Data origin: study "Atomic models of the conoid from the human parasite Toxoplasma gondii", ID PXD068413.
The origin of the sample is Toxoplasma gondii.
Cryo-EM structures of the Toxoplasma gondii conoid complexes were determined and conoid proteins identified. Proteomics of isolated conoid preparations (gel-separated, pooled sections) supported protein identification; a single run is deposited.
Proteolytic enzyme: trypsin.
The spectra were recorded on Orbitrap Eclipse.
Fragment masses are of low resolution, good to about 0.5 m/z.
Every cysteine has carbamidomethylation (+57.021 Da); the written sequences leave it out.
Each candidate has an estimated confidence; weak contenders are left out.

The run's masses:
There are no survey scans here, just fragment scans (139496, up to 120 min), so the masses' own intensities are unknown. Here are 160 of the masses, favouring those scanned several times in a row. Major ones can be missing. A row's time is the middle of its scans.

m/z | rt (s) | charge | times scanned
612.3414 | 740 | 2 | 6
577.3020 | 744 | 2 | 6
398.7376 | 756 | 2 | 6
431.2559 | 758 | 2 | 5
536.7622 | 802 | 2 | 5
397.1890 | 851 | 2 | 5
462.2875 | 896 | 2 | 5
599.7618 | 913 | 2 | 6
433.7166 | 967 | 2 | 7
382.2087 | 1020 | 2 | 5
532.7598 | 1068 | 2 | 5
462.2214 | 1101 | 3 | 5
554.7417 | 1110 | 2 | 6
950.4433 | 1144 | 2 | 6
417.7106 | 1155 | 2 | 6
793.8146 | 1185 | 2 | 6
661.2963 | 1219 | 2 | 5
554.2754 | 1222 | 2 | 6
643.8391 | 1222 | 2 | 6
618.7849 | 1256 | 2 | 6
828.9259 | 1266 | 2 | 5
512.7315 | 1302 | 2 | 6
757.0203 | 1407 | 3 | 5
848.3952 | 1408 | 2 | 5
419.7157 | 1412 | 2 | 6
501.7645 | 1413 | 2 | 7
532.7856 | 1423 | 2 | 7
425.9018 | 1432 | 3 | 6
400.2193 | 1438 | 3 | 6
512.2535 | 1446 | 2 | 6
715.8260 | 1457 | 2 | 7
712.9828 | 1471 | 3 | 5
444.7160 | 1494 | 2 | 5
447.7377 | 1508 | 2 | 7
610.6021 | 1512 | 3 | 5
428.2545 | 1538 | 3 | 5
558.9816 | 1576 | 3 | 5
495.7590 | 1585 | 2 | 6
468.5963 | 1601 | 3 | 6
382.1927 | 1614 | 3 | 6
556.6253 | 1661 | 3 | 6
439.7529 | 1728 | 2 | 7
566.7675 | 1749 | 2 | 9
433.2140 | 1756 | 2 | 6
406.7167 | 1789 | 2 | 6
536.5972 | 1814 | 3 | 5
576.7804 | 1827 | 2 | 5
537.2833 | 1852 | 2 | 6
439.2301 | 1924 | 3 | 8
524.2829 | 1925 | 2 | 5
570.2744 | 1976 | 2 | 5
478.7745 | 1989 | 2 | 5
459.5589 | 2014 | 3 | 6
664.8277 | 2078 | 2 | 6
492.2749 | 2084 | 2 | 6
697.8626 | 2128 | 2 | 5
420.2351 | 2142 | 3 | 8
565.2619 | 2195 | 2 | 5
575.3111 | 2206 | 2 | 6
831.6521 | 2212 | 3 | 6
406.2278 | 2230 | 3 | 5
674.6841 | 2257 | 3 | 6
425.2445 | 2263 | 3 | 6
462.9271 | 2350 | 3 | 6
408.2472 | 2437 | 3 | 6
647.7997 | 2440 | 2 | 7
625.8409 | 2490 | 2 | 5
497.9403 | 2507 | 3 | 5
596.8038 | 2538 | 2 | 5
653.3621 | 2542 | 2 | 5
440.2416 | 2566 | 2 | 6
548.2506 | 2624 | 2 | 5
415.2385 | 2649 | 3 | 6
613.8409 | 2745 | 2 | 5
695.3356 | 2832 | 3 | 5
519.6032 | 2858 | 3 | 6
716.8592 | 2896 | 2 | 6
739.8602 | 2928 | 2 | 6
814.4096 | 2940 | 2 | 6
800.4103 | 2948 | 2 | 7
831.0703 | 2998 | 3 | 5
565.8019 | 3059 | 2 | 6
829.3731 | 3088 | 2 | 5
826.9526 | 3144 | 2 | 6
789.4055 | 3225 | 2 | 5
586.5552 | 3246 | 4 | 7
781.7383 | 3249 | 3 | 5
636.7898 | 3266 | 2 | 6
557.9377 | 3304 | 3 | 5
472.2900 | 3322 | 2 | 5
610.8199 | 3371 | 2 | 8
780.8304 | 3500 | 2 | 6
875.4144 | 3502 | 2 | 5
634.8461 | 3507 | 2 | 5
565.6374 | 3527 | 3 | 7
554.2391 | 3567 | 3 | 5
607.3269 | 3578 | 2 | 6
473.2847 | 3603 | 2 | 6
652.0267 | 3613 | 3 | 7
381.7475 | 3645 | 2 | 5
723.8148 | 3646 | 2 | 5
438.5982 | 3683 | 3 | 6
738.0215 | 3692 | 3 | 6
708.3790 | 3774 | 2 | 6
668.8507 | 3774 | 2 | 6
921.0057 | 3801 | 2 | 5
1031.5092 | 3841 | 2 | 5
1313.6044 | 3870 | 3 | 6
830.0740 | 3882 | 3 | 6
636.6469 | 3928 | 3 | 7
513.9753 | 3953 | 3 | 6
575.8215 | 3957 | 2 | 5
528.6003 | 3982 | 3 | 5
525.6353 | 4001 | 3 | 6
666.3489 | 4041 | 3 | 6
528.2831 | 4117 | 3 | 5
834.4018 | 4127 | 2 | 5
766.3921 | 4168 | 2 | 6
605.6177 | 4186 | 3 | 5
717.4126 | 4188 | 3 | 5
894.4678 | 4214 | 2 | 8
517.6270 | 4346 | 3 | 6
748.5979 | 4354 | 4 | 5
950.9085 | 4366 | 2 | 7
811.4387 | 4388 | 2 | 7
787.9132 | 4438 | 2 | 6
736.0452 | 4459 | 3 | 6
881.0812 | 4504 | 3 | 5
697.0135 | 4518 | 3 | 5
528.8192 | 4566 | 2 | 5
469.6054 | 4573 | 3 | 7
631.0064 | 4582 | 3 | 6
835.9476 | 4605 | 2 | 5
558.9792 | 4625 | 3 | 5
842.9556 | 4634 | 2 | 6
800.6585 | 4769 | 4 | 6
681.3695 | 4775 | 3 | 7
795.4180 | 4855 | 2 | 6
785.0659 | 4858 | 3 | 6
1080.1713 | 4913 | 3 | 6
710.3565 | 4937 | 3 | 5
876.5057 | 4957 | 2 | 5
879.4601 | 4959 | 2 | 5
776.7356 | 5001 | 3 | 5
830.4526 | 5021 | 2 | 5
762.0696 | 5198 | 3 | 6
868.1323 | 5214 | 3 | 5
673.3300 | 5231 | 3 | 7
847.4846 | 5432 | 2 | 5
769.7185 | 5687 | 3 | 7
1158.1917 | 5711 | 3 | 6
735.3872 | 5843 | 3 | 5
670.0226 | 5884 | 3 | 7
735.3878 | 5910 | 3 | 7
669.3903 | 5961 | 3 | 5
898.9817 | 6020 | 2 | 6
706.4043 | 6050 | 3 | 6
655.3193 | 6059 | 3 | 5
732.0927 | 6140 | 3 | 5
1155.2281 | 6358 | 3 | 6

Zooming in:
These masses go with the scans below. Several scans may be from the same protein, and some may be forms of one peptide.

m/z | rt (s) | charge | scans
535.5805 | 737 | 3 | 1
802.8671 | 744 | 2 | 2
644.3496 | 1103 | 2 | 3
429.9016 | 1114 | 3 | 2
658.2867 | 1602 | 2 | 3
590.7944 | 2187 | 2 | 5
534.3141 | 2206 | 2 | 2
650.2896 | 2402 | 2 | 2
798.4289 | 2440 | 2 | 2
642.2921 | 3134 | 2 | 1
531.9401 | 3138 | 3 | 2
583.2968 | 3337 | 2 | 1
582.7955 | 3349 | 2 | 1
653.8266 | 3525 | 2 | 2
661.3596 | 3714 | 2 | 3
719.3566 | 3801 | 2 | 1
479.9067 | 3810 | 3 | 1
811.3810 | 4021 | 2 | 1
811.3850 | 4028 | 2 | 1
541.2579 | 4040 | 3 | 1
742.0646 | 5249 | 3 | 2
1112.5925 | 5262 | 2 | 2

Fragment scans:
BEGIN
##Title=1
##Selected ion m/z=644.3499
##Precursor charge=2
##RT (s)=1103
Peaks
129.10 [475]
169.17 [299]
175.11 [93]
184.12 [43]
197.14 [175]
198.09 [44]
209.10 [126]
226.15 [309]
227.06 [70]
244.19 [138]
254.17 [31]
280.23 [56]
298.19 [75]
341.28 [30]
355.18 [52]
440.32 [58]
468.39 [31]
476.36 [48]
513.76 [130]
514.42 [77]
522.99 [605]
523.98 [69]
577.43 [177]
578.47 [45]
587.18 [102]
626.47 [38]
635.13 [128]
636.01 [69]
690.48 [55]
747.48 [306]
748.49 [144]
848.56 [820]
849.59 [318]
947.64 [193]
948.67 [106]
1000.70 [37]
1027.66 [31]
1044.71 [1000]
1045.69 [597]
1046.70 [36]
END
What each peak is:
y1	175.11
y4	476.36
y5	577.43
y6	690.48
y7	747.48
y8	848.56
y9	947.64
y10	1044.71
y10++	522.99
y11++	587.18
b2	244.19
b3	341.28
b4	440.32
y10-NH3	1027.66
b2-H2O	226.15
y5 13C	578.47
y7 13C	748.49
y8 13C	849.59
y9 13C	948.67
y10 13C	1045.69
Peptide: DKPVTGLTTAER
Match confidence: 99%
From: Uncharacterized protein (TGME49_246720, A0A125YIW9)

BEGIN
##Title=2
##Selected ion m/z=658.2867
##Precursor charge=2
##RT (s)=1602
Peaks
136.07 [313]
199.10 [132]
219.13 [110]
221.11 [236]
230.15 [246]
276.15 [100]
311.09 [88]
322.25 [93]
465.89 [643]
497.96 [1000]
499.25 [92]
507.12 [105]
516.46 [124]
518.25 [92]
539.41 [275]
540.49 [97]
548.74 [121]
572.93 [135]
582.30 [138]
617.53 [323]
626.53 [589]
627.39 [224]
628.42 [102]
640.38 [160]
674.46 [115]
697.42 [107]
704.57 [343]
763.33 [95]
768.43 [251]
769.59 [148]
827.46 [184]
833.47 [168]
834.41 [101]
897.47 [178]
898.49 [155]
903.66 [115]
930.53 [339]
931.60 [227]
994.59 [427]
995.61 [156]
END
What each peak is:
y4	582.30
y5	697.42
y6	768.43
y7	897.47
y8	994.59
y8++	497.96
b2	221.11
y2 or b3	322.25
y6 13C	769.59
y8 13C	995.61
Peptide: YGTPEADM(+15.99)IM(+15.99)R
Match confidence: 99%
From: Uncharacterized protein (TGME49_246720, A0A125YIW9)

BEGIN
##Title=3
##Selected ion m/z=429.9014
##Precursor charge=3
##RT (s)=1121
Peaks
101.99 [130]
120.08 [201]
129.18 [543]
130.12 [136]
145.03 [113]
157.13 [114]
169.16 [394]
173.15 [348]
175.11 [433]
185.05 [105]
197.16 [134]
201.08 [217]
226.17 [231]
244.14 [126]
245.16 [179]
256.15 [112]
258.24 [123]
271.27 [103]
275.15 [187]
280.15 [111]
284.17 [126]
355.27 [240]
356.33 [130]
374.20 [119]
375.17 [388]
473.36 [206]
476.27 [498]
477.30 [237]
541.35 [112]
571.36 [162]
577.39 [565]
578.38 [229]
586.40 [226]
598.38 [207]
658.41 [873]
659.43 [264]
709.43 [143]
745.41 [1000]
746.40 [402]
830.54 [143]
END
Same neutral mass as scan 1, in a different charge state and at about the same time. The peaks in common include that scan's b2, y1, y4 and y5.
What each peak is:
y1	175.11
y3	375.17
y4	476.27
y5	577.39
y7++	374.20
b2	244.14
b5	541.35
b5++	271.27
b6	598.38
y1-H2O	157.13
b2-H2O	226.17
y5 13C	578.38
Peptide: DKPVTGLTTAER
Match confidence: 99%
From: Uncharacterized protein (TGME49_246720, A0A125YIW9)

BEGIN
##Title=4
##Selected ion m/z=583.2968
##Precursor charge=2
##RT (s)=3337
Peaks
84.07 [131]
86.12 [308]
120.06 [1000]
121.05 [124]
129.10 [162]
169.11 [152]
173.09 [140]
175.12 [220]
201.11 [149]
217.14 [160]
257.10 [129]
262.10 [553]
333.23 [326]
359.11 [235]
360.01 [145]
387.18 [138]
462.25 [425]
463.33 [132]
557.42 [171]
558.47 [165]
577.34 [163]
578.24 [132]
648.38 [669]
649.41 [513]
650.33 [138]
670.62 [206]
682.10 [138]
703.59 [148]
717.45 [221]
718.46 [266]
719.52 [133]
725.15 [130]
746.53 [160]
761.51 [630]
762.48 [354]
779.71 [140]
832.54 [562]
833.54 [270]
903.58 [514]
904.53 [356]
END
What each peak is:
y1	175.12
y4	462.25
y5	577.34
y6	648.38
y7	761.51
y8	832.54
y9	903.58
b2	262.10
b3	333.23
b4-NH3	387.18
imm L/I	86.12
y4 13C	463.33
y7 13C	762.48
y8 13C	833.54
y9 13C	904.53
Peptide: FNAALADMGVR as its M+1 isotope
Match confidence: 99%
From: Uncharacterized protein (TGME49_246720, A0A125YIW9)

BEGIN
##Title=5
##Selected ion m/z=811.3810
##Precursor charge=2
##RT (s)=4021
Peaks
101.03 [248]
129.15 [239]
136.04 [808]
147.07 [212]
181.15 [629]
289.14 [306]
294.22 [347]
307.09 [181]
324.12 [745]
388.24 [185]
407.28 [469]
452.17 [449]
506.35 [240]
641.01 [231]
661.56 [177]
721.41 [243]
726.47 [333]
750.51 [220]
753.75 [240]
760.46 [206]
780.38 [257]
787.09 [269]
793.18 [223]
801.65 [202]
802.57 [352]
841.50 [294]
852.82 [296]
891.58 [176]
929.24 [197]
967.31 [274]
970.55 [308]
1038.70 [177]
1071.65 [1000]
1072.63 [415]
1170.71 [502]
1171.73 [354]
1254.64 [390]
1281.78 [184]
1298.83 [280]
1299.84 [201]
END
What each peak is:
y1	147.07
y2	294.22
y3	407.28
y4	506.35
y6	726.47
y7	841.50
y8	970.55
y9	1071.65
y10	1170.71
y11	1298.83
b2	324.12
b3	452.17
y1-H2O	129.15
y11-NH3	1281.78
y11-H2O++	641.01
b2-NH3	307.09
p-H2O++	802.57
y9 13C	1072.63
y10 13C	1171.73
y11 13C	1299.84
Peptide: YCQVTEDGYVIFK
Match confidence: 99%
From: Uncharacterized protein (TGME49_246720, A0A125YIW9)

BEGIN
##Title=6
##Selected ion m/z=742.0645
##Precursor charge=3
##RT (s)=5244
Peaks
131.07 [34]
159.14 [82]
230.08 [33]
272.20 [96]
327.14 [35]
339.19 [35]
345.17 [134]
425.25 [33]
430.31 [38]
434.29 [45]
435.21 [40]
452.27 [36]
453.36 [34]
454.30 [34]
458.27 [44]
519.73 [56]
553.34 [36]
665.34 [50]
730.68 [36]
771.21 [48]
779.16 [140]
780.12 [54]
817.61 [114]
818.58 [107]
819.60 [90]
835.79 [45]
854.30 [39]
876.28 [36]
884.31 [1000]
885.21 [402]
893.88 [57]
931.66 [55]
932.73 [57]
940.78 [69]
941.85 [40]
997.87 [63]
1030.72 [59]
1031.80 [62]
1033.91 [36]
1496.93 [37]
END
What each peak is:
y2	272.20
y12++	730.68
y13++	779.16
y13+++	519.73
y14++	835.79
y15++	884.31
y16++	940.78
y18++	1033.91
b2	159.14
b3	230.08
b4	345.17
b5	458.27
y16-H2O++	931.66
b4-H2O	327.14
b15-NH3	1496.93
a2	131.07
a5	430.31
Peptide: SAADIPLPPVADRLPFYEPR
Match confidence: 90%
From: Uncharacterized protein (TGME49_246720, A0A125YIW9)

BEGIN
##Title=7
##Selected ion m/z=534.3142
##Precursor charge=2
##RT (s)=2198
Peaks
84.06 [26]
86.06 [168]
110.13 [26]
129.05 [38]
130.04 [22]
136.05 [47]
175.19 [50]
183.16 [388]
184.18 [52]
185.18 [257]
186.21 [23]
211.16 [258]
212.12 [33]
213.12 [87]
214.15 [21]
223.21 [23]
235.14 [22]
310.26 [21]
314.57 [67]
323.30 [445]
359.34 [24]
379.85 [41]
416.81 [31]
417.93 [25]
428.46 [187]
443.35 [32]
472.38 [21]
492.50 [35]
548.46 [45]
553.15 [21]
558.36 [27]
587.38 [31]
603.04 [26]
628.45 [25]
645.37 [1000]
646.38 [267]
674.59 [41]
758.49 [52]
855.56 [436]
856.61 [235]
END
What each peak is:
y1	175.19
y5	548.46
y6	645.37
y6++	323.30
y7	758.49
y7++	379.85
y8	855.56
y8++	428.46
b2	213.12
b3	310.26
y6-NH3	628.45
a2	185.18
a5	492.50
y6 13C	646.38
y8 13C	856.61
Peptide: LVPLPNTSAR
Match confidence: 98%
From: Uncharacterized protein (TGME49_246720, A0A125YIW9)

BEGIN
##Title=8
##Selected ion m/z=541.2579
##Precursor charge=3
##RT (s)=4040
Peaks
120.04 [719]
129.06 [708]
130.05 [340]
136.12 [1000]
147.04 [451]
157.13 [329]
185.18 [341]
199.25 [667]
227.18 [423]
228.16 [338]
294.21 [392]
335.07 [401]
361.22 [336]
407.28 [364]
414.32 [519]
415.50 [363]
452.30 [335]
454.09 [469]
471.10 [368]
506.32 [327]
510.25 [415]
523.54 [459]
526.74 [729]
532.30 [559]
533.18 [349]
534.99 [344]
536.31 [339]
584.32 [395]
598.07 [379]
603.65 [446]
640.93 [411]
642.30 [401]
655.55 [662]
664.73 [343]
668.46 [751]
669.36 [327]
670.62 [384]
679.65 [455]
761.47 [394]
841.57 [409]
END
Same neutral mass as scan 5, in a different charge state and at about the same time. Shared peaks include scan 5's b3, y1, y2, y3, y4 and y7.
What each peak is:
y1	147.04
y2	294.21
y3	407.28
y4	506.32
y7	841.57
y9++	536.31
b3	452.30
b11++	664.73
imm F	120.04
imm Y	136.12
Peptide: YCQVTEDGYVIFK
Match confidence: 99%
From: Uncharacterized protein (TGME49_246720, A0A125YIW9)

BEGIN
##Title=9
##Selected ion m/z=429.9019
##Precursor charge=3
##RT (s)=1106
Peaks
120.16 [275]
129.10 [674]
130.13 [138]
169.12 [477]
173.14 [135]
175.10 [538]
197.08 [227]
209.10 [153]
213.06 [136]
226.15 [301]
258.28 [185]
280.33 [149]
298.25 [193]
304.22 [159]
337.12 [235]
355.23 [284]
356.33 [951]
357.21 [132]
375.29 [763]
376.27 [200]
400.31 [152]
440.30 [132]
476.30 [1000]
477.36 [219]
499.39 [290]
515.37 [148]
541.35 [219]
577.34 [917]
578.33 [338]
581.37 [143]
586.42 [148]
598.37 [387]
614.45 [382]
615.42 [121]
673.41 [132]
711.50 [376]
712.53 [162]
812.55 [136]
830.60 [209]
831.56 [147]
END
Same neutral mass as scan 1, in a different charge state and at about the same time. The peaks in common include scan 1's b4, y1, y4 and y5.
What each peak is:
y1	175.10
y2	304.22
y3	375.29
y4	476.30
y5	577.34
b4	440.30
b5	541.35
b6	598.37
b7	711.50
b7++	356.33
b8	812.55
y6-NH3	673.41
b2-H2O	226.15
b6-NH3	581.37
y3 13C	376.27
y4 13C	477.36
y5 13C	578.33
b7 13C	712.53
Peptide: DKPVTGLTTAER
Match confidence: 99%
From: Uncharacterized protein (TGME49_246720, A0A125YIW9)

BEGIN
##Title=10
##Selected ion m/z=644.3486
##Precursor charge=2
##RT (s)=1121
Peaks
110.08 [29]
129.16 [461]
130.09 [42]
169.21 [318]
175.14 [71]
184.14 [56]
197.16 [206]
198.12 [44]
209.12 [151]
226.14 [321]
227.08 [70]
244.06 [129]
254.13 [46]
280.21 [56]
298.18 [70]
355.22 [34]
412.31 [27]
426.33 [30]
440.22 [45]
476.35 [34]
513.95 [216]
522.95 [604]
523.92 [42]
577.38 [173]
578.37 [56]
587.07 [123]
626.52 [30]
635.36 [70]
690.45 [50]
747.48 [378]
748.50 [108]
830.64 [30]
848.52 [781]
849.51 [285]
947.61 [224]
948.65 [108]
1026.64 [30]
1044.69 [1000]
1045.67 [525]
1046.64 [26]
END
Same neutral mass as scan 3, at another charge and at about the same time. Recurring here: scan 3's b2, y1, y4 and y5.
What each peak is:
y1	175.14
y4	476.35
y5	577.38
y6	690.45
y7	747.48
y8	848.52
y9	947.61
y10	1044.69
y10++	522.95
y11++	587.07
b2	244.06
b4	440.22
y8-H2O	830.64
y10-H2O	1026.64
y10-H2O++	513.95
b2-H2O	226.14
a4	412.31
p-H2O++	635.36
y5 13C	578.37
y7 13C	748.50
y8 13C	849.51
y9 13C	948.65
y10 13C	1045.67
Peptide: DKPVTGLTTAER
Match confidence: 99%
From: Uncharacterized protein (TGME49_246720, A0A125YIW9)

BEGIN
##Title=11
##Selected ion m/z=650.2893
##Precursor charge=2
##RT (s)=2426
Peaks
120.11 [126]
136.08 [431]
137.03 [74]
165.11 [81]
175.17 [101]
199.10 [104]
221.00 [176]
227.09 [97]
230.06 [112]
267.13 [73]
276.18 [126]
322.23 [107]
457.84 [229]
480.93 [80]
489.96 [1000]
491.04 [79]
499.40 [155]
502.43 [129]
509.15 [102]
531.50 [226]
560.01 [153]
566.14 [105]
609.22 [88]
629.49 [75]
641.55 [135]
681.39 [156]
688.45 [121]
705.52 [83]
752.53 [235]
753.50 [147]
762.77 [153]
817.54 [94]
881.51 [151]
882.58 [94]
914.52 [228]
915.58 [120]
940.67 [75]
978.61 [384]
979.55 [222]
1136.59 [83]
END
What each peak is:
y1	175.17
y4	566.14
y5	681.39
y6	752.53
y7	881.51
y8	978.61
y8++	489.96
y10	1136.59
b2	221.00
y8-H2O++	480.93
y9-H2O++	531.50
y10-H2O++	560.01
b3 or y2	322.23
p-H2O++	641.55
y6 13C	753.50
y7 13C	882.58
y8 13C	979.55
Peptide: YGTPEADMIM(+15.99)R
Match confidence: 50%
Lower-ranked matches: YGTPEADM(+15.99)IMR (confidence 50%)
From: Uncharacterized protein (TGME49_246720, A0A125YIW9)

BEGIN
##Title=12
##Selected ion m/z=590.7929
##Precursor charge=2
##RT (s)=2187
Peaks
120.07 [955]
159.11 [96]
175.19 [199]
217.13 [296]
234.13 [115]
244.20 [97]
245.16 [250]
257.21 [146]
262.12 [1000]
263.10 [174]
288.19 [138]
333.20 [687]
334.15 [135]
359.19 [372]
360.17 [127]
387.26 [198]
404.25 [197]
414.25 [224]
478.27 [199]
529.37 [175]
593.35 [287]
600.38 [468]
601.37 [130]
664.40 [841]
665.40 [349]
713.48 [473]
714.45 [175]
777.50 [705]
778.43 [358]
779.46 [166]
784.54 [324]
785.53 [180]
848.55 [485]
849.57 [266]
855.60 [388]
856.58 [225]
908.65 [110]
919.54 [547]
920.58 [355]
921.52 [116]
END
What each peak is:
y1	175.19
y4	478.27
y5	593.35
y6	664.40
y7	777.50
y8	848.55
y9	919.54
b2	262.12
b3	333.20
b4	404.25
y2-NH3	257.21
y5-H2O++	288.19
b2-H2O	244.20
b2-NH3	245.16
b4-NH3	387.26
a2	234.13
y6 13C	665.40
y7 13C	778.43
y8 13C	849.57
y9 13C	920.58
Peptide: FNAALADM(+15.99)GVR
Match confidence: 99%
From: Uncharacterized protein (TGME49_246720, A0A125YIW9)

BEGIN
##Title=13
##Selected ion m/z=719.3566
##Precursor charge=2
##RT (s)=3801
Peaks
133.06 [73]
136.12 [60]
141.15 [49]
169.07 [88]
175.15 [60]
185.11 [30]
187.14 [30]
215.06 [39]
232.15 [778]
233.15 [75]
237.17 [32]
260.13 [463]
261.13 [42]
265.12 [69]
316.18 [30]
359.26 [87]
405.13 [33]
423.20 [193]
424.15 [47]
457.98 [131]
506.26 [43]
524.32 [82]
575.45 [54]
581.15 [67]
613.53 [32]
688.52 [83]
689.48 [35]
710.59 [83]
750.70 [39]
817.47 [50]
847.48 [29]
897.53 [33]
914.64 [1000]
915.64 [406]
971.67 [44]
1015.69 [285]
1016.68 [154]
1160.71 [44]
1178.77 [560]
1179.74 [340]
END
What each peak is:
y1	175.15
y3	359.26
y5	575.45
y6	688.52
y7	817.47
y8	914.64
y8++	457.98
y9	1015.69
y10	1178.77
b2	260.13
b3	423.20
b4	524.32
y8-NH3	897.53
y10-H2O	1160.71
b3-H2O	405.13
b4-H2O	506.26
a1	133.06
a2	232.15
p-H2O++	710.59
imm Y	136.12
b3 13C	424.15
y6 13C	689.48
y8 13C	915.64
y9 13C	1016.68
y10 13C	1179.74
Peptide: CVYTPELTDAIR
Match confidence: 99%
From: Uncharacterized protein (TGME49_246720, A0A125YIW9)

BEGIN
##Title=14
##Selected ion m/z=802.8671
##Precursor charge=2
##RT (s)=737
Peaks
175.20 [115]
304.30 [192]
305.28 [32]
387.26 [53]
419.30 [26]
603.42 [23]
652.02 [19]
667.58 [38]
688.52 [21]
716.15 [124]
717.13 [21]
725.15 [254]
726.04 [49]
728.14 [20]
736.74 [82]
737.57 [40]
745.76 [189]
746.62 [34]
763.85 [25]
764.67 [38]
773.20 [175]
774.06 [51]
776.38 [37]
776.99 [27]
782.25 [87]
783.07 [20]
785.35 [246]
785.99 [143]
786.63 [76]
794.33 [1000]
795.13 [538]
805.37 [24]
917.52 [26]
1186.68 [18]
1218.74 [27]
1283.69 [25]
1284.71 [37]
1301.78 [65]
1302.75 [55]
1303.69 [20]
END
What each peak is:
y1	175.20
y2	304.30
y3	419.30
y5	688.52
y10	1218.74
y11++	667.58
y12++	745.76
b3	387.26
b5	603.42
b8	917.52
b10	1186.68
b11	1301.78
b12++	716.15
y12-H2O++	736.74
b11-H2O	1283.69
b11-NH3	1284.71
p-H2O++	794.33
b11 13C	1302.75
Peptide: DRDSEQGEIRDER
Match confidence: 99%
From: Uncharacterized protein (TGME49_246720, A0A125YIW9)

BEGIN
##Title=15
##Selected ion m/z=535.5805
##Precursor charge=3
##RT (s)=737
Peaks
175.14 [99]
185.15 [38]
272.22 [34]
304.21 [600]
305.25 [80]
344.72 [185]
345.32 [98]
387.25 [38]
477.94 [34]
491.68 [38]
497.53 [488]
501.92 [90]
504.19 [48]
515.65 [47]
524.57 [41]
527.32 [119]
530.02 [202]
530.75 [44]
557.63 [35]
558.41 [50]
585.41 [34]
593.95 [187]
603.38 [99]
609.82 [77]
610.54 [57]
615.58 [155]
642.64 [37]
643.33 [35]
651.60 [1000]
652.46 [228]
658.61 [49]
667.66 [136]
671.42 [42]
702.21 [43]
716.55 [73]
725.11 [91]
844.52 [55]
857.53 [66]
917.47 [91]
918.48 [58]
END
The same neutral mass as scan 14, in a different charge state and at about the same time. Recurring here: scan 14's b3, b5, b8, y1, y2 and y11++.
What each peak is:
y1	175.14
y2	304.21
y5++	344.72
y8++	501.92
y10++	609.82
y11++	667.66
y12+++	497.53
b2	272.22
b3	387.25
b5	603.38
b8	917.47
b10++	593.95
b11++	651.60
y5-NH3	671.42
p-H2O+++	530.02
b8 13C	918.48
Peptide: DRDSEQGEIRDER
Match confidence: 99%
From: Uncharacterized protein (TGME49_246720, A0A125YIW9)

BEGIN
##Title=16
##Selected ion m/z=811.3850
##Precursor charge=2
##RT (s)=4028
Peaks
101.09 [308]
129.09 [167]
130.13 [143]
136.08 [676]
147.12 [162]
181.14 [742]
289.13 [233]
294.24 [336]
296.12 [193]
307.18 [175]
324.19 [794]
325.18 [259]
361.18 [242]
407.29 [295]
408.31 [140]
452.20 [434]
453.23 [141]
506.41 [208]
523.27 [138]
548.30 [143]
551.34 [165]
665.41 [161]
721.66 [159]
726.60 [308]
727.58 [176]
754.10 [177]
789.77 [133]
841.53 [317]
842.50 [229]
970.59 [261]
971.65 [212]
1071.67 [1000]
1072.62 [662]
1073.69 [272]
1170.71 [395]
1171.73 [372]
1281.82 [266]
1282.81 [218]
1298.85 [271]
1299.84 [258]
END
The same neutral mass as scan 8, at another charge and at about the same time. Recurring here: scan 8's b3, y1, y2, y3, y4 and y7.
What each peak is:
y1	147.12
y2	294.24
y3	407.29
y4	506.41
y6	726.60
y7	841.53
y8	970.59
y9	1071.67
y10	1170.71
y11	1298.85
b2	324.19
b3	452.20
b4	551.34
y1-H2O	129.09
b2-NH3	307.18
a2	296.12
a4	523.27
b3 13C	453.23
y6 13C	727.58
y9 13C	1072.62
y11 13C	1299.84
Peptide: YCQVTEDGYVIFK
Match confidence: 99%
From: Uncharacterized protein (TGME49_246720, A0A125YIW9)

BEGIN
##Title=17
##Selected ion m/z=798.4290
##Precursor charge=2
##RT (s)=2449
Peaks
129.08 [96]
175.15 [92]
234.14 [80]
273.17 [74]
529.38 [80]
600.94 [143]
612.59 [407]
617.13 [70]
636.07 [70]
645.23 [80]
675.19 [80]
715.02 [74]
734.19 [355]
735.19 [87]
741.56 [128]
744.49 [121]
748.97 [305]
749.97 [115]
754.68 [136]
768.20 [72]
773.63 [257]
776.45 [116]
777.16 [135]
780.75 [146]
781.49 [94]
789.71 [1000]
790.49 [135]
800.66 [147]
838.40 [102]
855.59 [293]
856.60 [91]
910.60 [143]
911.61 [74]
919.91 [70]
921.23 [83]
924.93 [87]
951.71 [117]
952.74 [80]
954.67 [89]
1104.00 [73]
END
Relative to scan 7, the neutral mass is about 528.23 Da heavier. Shared peaks include scan 7's y1, y6 and y8. Moved by the same mass: that scan's b2 to 741.56 (b6 here), b3 to 838.40 (b7 here).
What each peak is:
y1	175.15
y6	645.23
y8	855.59
y9	954.67
y11++	612.59
y13++	734.19
b4	529.38
b6	741.56
b7	838.40
b8	951.71
p-H2O++	789.71
y8 13C	856.60
b8 13C	952.74
Peptide: EQDRLVPLPNTSAR
Match confidence: 99%
From: Uncharacterized protein (TGME49_246720, A0A125YIW9)

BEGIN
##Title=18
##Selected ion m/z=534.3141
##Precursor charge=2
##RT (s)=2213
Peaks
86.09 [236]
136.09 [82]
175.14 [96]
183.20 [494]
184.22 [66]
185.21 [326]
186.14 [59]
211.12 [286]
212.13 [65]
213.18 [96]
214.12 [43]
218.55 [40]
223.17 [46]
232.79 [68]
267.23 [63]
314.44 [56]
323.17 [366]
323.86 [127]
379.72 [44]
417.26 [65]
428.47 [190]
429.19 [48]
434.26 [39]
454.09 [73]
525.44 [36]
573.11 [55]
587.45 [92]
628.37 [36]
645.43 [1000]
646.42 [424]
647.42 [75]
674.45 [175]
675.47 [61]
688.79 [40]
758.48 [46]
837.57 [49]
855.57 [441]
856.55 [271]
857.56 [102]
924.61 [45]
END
The same precursor as scan 7 and at about the same time. The peaks in common include that scan's b2, y1, y6, y6++, y7, y7++, y8 and y8++.
What each peak is:
y1	175.14
y4	434.26
y6	645.43
y6++	323.17
y7	758.48
y7++	379.72
y8	855.57
y8++	428.47
b2	213.18
y4-NH3	417.26
y6-NH3	628.37
y8-H2O	837.57
a2	185.21
p-H2O++	525.44
y6 13C	646.42
y8 13C	856.55
Peptide: LVPLPNTSAR
Match confidence: 99%
From: Uncharacterized protein (TGME49_246720, A0A125YIW9)

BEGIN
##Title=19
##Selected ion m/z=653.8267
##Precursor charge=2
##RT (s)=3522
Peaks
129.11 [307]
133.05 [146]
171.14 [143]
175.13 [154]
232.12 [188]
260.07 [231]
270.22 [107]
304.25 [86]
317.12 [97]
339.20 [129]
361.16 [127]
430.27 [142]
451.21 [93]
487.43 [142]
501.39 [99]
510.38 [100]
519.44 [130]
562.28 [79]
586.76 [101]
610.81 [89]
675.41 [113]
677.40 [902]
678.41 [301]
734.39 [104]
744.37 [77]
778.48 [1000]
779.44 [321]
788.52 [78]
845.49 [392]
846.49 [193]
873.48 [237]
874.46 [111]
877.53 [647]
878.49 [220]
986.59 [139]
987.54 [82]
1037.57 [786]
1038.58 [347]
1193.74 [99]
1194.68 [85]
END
What each peak is:
y1	175.13
y2	304.25
y3	451.21
y5	677.40
y5++	339.20
y6	778.48
y7	877.53
y8	1037.57
y8++	519.44
y10	1193.74
b2	171.14
b3	270.22
b4	430.27
y4-H2O	562.28
y8-H2O++	510.38
a5	501.39
y5 13C	678.41
y6 13C	779.44
y7 13C	878.49
y8 13C	1038.58
y10 13C	1194.68
Peptide: LGVCVTPEFER
Match confidence: 99%
From: Uncharacterized protein (TGME49_246720, A0A125YIW9)

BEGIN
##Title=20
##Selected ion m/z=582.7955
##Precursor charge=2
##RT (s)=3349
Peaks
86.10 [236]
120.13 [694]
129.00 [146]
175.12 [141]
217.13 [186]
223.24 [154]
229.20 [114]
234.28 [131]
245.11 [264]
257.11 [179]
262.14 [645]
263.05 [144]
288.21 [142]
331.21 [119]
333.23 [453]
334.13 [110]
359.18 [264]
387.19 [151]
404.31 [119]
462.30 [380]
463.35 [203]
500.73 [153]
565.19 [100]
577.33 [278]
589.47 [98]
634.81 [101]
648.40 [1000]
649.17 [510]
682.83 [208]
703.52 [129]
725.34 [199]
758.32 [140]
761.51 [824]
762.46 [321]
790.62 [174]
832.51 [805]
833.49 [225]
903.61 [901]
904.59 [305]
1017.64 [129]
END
Compared with scan 12, this peptide measures about 15.99 Da lighter. The peaks in common include scan 12's b2, b3, b4 and y1. Moved by the same mass: scan 12's y4 to 462.30, y5 to 577.33, y6 to 648.40, y7 to 761.51, y8 to 832.51.
What each peak is:
y1	175.12
y3	331.21
y4	462.30
y5	577.33
y6	648.40
y7	761.51
y8	832.51
y9	903.61
y10	1017.64
b2	262.14
b3	333.23
b4	404.31
b7	703.52
b2-NH3	245.11
b4-NH3	387.19
a2	234.28
imm L/I	86.10
y7 13C	762.46
y8 13C	833.49
y9 13C	904.59
Peptide: FNAALADMGVR
Match confidence: 99%
From: Uncharacterized protein (TGME49_246720, A0A125YIW9)

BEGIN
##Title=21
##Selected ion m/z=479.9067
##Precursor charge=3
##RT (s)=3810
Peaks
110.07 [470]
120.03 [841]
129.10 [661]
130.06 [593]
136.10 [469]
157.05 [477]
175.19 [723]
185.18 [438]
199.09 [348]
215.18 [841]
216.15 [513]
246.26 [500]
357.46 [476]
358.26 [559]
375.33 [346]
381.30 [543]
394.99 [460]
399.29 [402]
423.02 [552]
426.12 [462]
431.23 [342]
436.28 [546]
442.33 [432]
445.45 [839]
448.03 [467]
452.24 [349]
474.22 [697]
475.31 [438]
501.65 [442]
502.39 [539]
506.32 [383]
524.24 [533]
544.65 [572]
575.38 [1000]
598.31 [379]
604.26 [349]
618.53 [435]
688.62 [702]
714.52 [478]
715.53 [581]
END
The same neutral mass as scan 13, in a different charge state and at about the same time. The peaks in common include that scan's b4, y1, y5 and y6.
What each peak is:
y1	175.19
y5	575.38
y6	688.62
b4	524.24
imm Y	136.10
Peptide: CVYTPELTDAIR
Match confidence: 99%
From: Uncharacterized protein (TGME49_246720, A0A125YIW9)

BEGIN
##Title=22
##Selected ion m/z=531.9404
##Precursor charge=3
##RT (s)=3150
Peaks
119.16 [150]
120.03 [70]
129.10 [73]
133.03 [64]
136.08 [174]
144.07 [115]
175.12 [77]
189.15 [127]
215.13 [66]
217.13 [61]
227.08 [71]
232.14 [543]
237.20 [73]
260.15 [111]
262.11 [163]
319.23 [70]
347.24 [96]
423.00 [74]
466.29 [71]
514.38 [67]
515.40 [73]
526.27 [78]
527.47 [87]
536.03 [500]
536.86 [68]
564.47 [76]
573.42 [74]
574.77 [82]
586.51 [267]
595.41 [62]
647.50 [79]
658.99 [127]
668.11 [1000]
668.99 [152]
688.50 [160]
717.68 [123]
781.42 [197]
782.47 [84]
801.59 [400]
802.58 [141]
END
Relative to scan 13, this peptide measures about 156.10 Da heavier. Shared peaks include scan 13's b2 and y1. Shifted by that mass, divided by the ion's charge: that scan's y3 to 515.40 (y4 here), y8++ to 536.03 (y9++ here).
What each peak is:
y1	175.12
y4	515.40
y9++	536.03
y10++	586.51
y11++	668.11
y12++	717.68
b2	260.15
y11-H2O++	658.99
a1	133.03
a2	232.14
imm Y	136.08
Peptide: CVYTPELTDAIRR
Match confidence: 99%
From: Uncharacterized protein (TGME49_246720, A0A125YIW9)

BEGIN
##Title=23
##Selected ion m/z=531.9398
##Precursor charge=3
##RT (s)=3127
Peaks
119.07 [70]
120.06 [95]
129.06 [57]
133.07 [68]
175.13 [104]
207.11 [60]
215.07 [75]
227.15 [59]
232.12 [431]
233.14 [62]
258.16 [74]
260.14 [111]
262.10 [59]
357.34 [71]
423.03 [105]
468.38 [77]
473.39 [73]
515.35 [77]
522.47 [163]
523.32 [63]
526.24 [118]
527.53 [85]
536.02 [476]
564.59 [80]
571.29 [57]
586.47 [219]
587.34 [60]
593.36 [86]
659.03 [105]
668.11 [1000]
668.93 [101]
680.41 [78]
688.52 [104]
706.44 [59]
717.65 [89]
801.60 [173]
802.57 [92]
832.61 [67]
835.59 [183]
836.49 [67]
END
Same precursor as scan 22 and at about the same time. The peaks in common include that scan's b2, y1, y4, y9++, y10++, y11++ and y12++.
What each peak is:
y1	175.13
y4	515.35
y4++	258.16
y9++	536.02
y10++	586.47
y11++	668.11
y12++	717.65
b2	260.14
y11-H2O++	659.03
a1	133.07
a2	232.12
a5	593.36
y7++ or b3	423.03
p-H2O+++	526.24
Peptide: CVYTPELTDAIRR
Match confidence: 99%
From: Uncharacterized protein (TGME49_246720, A0A125YIW9)

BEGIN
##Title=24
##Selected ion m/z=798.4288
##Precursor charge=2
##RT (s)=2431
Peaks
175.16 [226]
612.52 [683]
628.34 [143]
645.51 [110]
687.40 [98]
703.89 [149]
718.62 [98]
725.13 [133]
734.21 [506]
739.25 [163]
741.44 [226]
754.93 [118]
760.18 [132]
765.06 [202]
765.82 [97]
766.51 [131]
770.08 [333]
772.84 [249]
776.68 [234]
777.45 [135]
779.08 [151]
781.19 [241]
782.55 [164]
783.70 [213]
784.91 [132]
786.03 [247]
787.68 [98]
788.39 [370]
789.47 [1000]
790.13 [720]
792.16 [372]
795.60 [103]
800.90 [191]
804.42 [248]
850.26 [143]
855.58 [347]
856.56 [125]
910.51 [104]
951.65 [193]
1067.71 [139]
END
Same precursor as scan 17 and at about the same time. Recurring here: that scan's b6, b8, y1, y6, y8, y11++ and y13++.
What each peak is:
y1	175.16
y6	645.51
y8	855.58
y10	1067.71
y11++	612.52
y13++	734.21
b6	741.44
b8	951.65
y6-NH3	628.34
p-H2O++	789.47
y8 13C	856.56
Peptide: EQDRLVPLPNTSAR
Match confidence: 90%
From: Uncharacterized protein (TGME49_246720, A0A125YIW9)

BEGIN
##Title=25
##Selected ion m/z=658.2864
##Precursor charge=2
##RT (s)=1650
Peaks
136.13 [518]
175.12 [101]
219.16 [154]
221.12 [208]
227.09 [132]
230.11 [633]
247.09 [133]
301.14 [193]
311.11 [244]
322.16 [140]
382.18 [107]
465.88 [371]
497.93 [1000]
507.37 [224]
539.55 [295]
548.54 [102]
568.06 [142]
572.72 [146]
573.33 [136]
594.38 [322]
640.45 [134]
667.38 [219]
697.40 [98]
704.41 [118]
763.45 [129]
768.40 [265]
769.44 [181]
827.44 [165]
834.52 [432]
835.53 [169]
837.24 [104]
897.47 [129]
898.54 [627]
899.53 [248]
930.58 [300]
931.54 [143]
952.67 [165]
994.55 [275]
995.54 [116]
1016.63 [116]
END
Same precursor as scan 2. Shared peaks include scan 2's b2, y5, y6, y7 and y8++.
What each peak is:
y1	175.12
y5	697.40
y6	768.40
y7	897.47
y8++	497.93
b2	221.12
y2 or b3	322.16
y9++ or b5	548.54
y8 or b9	994.55
Peptide: YGTPEADM(+15.99)IM(+15.99)R
Match confidence: 99%
From: Uncharacterized protein (TGME49_246720, A0A125YIW9)

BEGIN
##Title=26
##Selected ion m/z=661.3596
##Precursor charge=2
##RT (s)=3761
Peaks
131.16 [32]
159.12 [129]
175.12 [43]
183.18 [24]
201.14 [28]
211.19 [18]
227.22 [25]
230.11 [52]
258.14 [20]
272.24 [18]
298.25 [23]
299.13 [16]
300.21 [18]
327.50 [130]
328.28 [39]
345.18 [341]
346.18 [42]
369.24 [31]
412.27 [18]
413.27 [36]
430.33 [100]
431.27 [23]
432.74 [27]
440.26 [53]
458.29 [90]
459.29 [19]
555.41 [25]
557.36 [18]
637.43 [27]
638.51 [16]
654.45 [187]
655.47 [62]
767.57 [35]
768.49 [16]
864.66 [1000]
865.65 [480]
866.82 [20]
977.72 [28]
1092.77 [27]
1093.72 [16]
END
Compared with scan 6, the neutral mass is about 902.47 Da lighter. Shared peaks include that scan's b2, b3, b4 and b5. Moved by the same mass, divided by the ion's charge: scan 6's y13++ to 327.50 (y6++ here), y15++ to 432.74 (y8++ here).
What each peak is:
y1	175.12
y5	557.36
y6	654.45
y6++	327.50
y7	767.57
y8	864.66
y8++	432.74
y9	977.72
y10	1092.77
b2	159.12
b3	230.11
b4	345.18
b5	458.29
b6	555.41
y2-H2O	272.24
y6-NH3	637.43
b5-H2O	440.26
a2	131.16
a5	430.33
b5 13C	459.29
y6 13C	655.47
y7 13C	768.49
y8 13C	865.65
y10 13C	1093.72
Peptide: SAADIPLPPVADR
Match confidence: 99%
From: Uncharacterized protein (TGME49_246720, A0A125YIW9)

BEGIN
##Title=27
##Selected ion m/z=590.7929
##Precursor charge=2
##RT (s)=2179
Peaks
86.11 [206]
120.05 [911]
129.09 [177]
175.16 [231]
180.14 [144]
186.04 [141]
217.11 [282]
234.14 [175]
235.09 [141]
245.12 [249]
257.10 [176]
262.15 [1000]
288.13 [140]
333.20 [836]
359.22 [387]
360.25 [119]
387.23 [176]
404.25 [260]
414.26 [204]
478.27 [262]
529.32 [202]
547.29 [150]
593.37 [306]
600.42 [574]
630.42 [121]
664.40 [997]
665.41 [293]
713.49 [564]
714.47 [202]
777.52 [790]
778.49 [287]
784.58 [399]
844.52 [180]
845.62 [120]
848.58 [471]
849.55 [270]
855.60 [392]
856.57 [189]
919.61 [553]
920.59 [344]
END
Same precursor as scan 12 and at about the same time. The peaks in common include scan 12's b4, y1, y4, y5, y6, y7, y8 and y9.
What each peak is:
y1	175.16
y4	478.27
y5	593.37
y6	664.40
y7	777.52
y8	848.58
y9	919.61
b2	262.15
b3	333.20
b4	404.25
b2-NH3	245.12
b4-NH3	387.23
a2	234.14
imm L/I	86.11
y6 13C	665.41
y7 13C	778.49
y8 13C	849.55
y9 13C	920.59
Peptide: FNAALADM(+15.99)GVR
Match confidence: 99%
From: Uncharacterized protein (TGME49_246720, A0A125YIW9)

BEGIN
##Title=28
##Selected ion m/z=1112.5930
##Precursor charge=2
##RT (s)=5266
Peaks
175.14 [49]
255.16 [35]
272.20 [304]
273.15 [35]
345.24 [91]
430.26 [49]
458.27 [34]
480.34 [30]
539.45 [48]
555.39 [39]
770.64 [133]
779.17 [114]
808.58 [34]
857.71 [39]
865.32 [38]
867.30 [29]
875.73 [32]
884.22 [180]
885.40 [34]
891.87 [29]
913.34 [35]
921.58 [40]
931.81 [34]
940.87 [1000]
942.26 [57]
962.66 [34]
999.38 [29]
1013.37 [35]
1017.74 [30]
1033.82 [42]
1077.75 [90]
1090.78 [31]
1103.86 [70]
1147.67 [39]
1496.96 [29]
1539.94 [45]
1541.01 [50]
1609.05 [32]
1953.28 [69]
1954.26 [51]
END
Same neutral mass as scan 6, in a different charge state and at about the same time. Recurring here: scan 6's b4, b5, y2, y13++, y15++, y16++ and y18++.
What each peak is:
y1	175.14
y2	272.20
y6	808.58
y7	921.58
y8	1077.75
y13++	779.17
y15++	884.22
y16++	940.87
y18++	1033.82
b4	345.24
b5	458.27
b6	555.39
b12	1147.67
b18	1953.28
y2-NH3	255.16
y13-NH3	1539.94
b15-NH3	1496.96
a5	430.26
p-H2O++	1103.86
y13-NH3 13C	1541.01
b18 13C	1954.26
Peptide: SAADIPLPPVADRLPFYEPR
Match confidence: 99%
From: Uncharacterized protein (TGME49_246720, A0A125YIW9)

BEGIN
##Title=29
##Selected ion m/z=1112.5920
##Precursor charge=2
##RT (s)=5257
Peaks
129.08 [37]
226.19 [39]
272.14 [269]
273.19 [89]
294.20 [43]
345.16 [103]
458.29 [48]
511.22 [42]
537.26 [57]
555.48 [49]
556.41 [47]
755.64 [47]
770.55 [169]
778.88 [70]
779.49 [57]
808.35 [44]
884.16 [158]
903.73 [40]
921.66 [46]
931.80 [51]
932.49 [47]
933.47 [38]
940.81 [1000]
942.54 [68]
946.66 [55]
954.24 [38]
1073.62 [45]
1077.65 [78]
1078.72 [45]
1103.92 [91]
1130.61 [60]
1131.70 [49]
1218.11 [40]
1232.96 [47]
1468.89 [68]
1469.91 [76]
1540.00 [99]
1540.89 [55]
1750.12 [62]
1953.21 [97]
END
Same precursor as scan 28 and at about the same time. Shared peaks include that scan's b18, y2, y6, y7, y8, y13++, y15++ and y16++.
What each peak is:
y2	272.14
y6	808.35
y7	921.66
y8	1077.65
y13++	778.88
y15++	884.16
y16++	940.81
b4	345.16
b5	458.29
b6	555.48
b18	1953.21
y13-NH3	1540.00
y15-NH3	1750.12
y16-H2O++	931.80
b6-H2O	537.26
b12-NH3	1130.61
p-H2O++	1103.92
y8 13C	1078.72
b12-NH3 13C	1131.70
y13-NH3 13C	1540.89
Peptide: SAADIPLPPVADRLPFYEPR
Match confidence: 90%
From: Uncharacterized protein (TGME49_246720, A0A125YIW9)

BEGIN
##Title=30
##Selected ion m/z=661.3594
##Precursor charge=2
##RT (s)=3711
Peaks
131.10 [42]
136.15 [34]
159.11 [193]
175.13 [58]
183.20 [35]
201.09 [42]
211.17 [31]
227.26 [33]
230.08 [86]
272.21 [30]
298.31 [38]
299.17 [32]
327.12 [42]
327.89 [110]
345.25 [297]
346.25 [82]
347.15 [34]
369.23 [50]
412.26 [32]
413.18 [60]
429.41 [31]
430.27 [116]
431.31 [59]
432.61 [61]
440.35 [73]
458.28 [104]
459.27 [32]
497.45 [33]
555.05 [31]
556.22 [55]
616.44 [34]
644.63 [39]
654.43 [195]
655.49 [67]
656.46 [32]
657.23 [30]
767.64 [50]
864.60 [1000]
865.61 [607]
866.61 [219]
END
Same precursor as scan 26. Recurring here: that scan's b3, b4, b5, y1, y6, y6++, y7 and y8.
What each peak is:
y1	175.13
y6	654.43
y6++	327.89
y7	767.64
y8	864.60
b2	159.11
b3	230.08
b4	345.25
b5	458.28
y2-H2O	272.21
b4-H2O	327.12
b5-H2O	440.35
a2	131.10
a5	430.27
b5 13C	459.27
y6 13C	655.49
y8 13C	865.61
Peptide: SAADIPLPPVADR
Match confidence: 99%
From: Uncharacterized protein (TGME49_246720, A0A125YIW9)

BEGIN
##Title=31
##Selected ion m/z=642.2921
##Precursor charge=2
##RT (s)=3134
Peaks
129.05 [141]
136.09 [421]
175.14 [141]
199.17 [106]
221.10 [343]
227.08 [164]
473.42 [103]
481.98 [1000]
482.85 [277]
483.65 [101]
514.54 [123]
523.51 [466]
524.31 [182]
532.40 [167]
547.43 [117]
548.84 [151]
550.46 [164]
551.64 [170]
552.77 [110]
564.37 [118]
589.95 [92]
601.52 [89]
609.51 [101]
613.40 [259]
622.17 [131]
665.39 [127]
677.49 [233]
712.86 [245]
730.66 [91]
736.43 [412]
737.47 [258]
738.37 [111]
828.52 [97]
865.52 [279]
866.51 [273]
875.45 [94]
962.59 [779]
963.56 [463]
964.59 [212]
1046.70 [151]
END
Against scan 25, the neutral mass is about 31.99 Da lighter. Recurring here: that scan's b2 and y1. Shifted by that mass, divided by the ion's charge: scan 25's y5 to 665.39, y6 to 736.43, y8++ to 481.98.
What each peak is:
y1	175.14
y4	550.46
y5	665.39
y6	736.43
y8	962.59
y8++	481.98
b2	221.10
y9-H2O++	523.51
b6-H2O	601.52
y4-H2O or y9++	532.40
y7 or b8	865.52
y6 13C	737.47
y8 13C	963.56
Peptide: YGTPEADMIMR
Match confidence: 99%
From: Uncharacterized protein (TGME49_246720, A0A125YIW9)

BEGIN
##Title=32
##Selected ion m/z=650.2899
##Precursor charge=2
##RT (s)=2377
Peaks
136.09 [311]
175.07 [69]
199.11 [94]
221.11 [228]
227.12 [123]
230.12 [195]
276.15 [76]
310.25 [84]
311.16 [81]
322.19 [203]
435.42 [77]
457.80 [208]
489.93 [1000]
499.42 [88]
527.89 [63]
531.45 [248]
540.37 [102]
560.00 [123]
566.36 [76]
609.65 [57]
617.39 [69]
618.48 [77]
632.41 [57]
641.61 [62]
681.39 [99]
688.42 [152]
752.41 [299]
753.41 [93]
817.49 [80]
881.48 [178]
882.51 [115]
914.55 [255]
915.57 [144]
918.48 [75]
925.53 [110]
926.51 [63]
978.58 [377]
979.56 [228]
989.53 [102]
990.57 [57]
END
Relative to scan 25, this peptide measures about 15.99 Da lighter. Recurring here: scan 25's b2 and y1. Shifted by that mass, divided by the ion's charge: scan 25's y5 to 681.39, y6 to 752.41, y7 to 881.48, y8++ to 489.93.
What each peak is:
y1	175.07
y3	435.42
y4	566.36
y5	681.39
y6	752.41
y7	881.48
y8	978.58
y8++	489.93
y9++	540.37
b2	221.11
y9-H2O++	531.45
y10-H2O++	560.00
y2 or b3	322.19
y6 13C	753.41
y7 13C	882.51
y8 13C	979.56
Peptide: YGTPEADMIM(+15.99)R
Match confidence: 80%
Lower-ranked matches: YGTPEADM(+15.99)IMR (confidence 15%)
From: Uncharacterized protein (TGME49_246720, A0A125YIW9)

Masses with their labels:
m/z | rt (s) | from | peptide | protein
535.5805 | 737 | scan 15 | DRDSEQGEIRDER | Uncharacterized protein (A0A125YIW9)
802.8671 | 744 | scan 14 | DRDSEQGEIRDER | Uncharacterized protein (A0A125YIW9)
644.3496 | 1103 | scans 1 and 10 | DKPVTGLTTAER | Uncharacterized protein (A0A125YIW9)
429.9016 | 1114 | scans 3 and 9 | DKPVTGLTTAER | Uncharacterized protein (A0A125YIW9)
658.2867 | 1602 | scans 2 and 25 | YGTPEADM(+15.99)IM(+15.99)R | Uncharacterized protein (A0A125YIW9)
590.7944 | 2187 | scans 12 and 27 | FNAALADM(+15.99)GVR | Uncharacterized protein (A0A125YIW9)
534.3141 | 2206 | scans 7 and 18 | LVPLPNTSAR | Uncharacterized protein (A0A125YIW9)
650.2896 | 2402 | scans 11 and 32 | YGTPEADMIM(+15.99)R (site uncertain) | Uncharacterized protein (A0A125YIW9)
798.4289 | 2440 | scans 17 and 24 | EQDRLVPLPNTSAR | Uncharacterized protein (A0A125YIW9)
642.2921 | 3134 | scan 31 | YGTPEADMIMR | Uncharacterized protein (A0A125YIW9)
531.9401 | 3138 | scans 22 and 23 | CVYTPELTDAIRR | Uncharacterized protein (A0A125YIW9)
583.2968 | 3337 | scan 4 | FNAALADMGVR as its M+1 isotope | Uncharacterized protein (A0A125YIW9)
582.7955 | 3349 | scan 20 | FNAALADMGVR | Uncharacterized protein (A0A125YIW9)
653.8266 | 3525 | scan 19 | LGVCVTPEFER | Uncharacterized protein (A0A125YIW9)
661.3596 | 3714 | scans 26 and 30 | SAADIPLPPVADR | Uncharacterized protein (A0A125YIW9)
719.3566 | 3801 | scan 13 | CVYTPELTDAIR | Uncharacterized protein (A0A125YIW9)
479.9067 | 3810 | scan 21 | CVYTPELTDAIR | Uncharacterized protein (A0A125YIW9)
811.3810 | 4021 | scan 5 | YCQVTEDGYVIFK | Uncharacterized protein (A0A125YIW9)
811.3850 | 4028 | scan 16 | YCQVTEDGYVIFK | Uncharacterized protein (A0A125YIW9)
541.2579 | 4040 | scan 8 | YCQVTEDGYVIFK | Uncharacterized protein (A0A125YIW9)
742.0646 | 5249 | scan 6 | SAADIPLPPVADRLPFYEPR | Uncharacterized protein (A0A125YIW9)
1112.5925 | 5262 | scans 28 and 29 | SAADIPLPPVADRLPFYEPR | Uncharacterized protein (A0A125YIW9)

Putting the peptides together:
- Scans 1, 2, 3, 4, 5, 6, 7, 8, 9, 10, 11, 12, 13, 14, 15, 16, 17, 18, 19, 20, 21, 22, 23, 24, 25, 26, 27, 28, 29, 30, 31 and 32: 12 peptides of Uncharacterized protein (TGME49_246720, A0A125YIW9). These scans cover residues 50-96, 124-163, 185-195 and 235-254 of its 502 residues.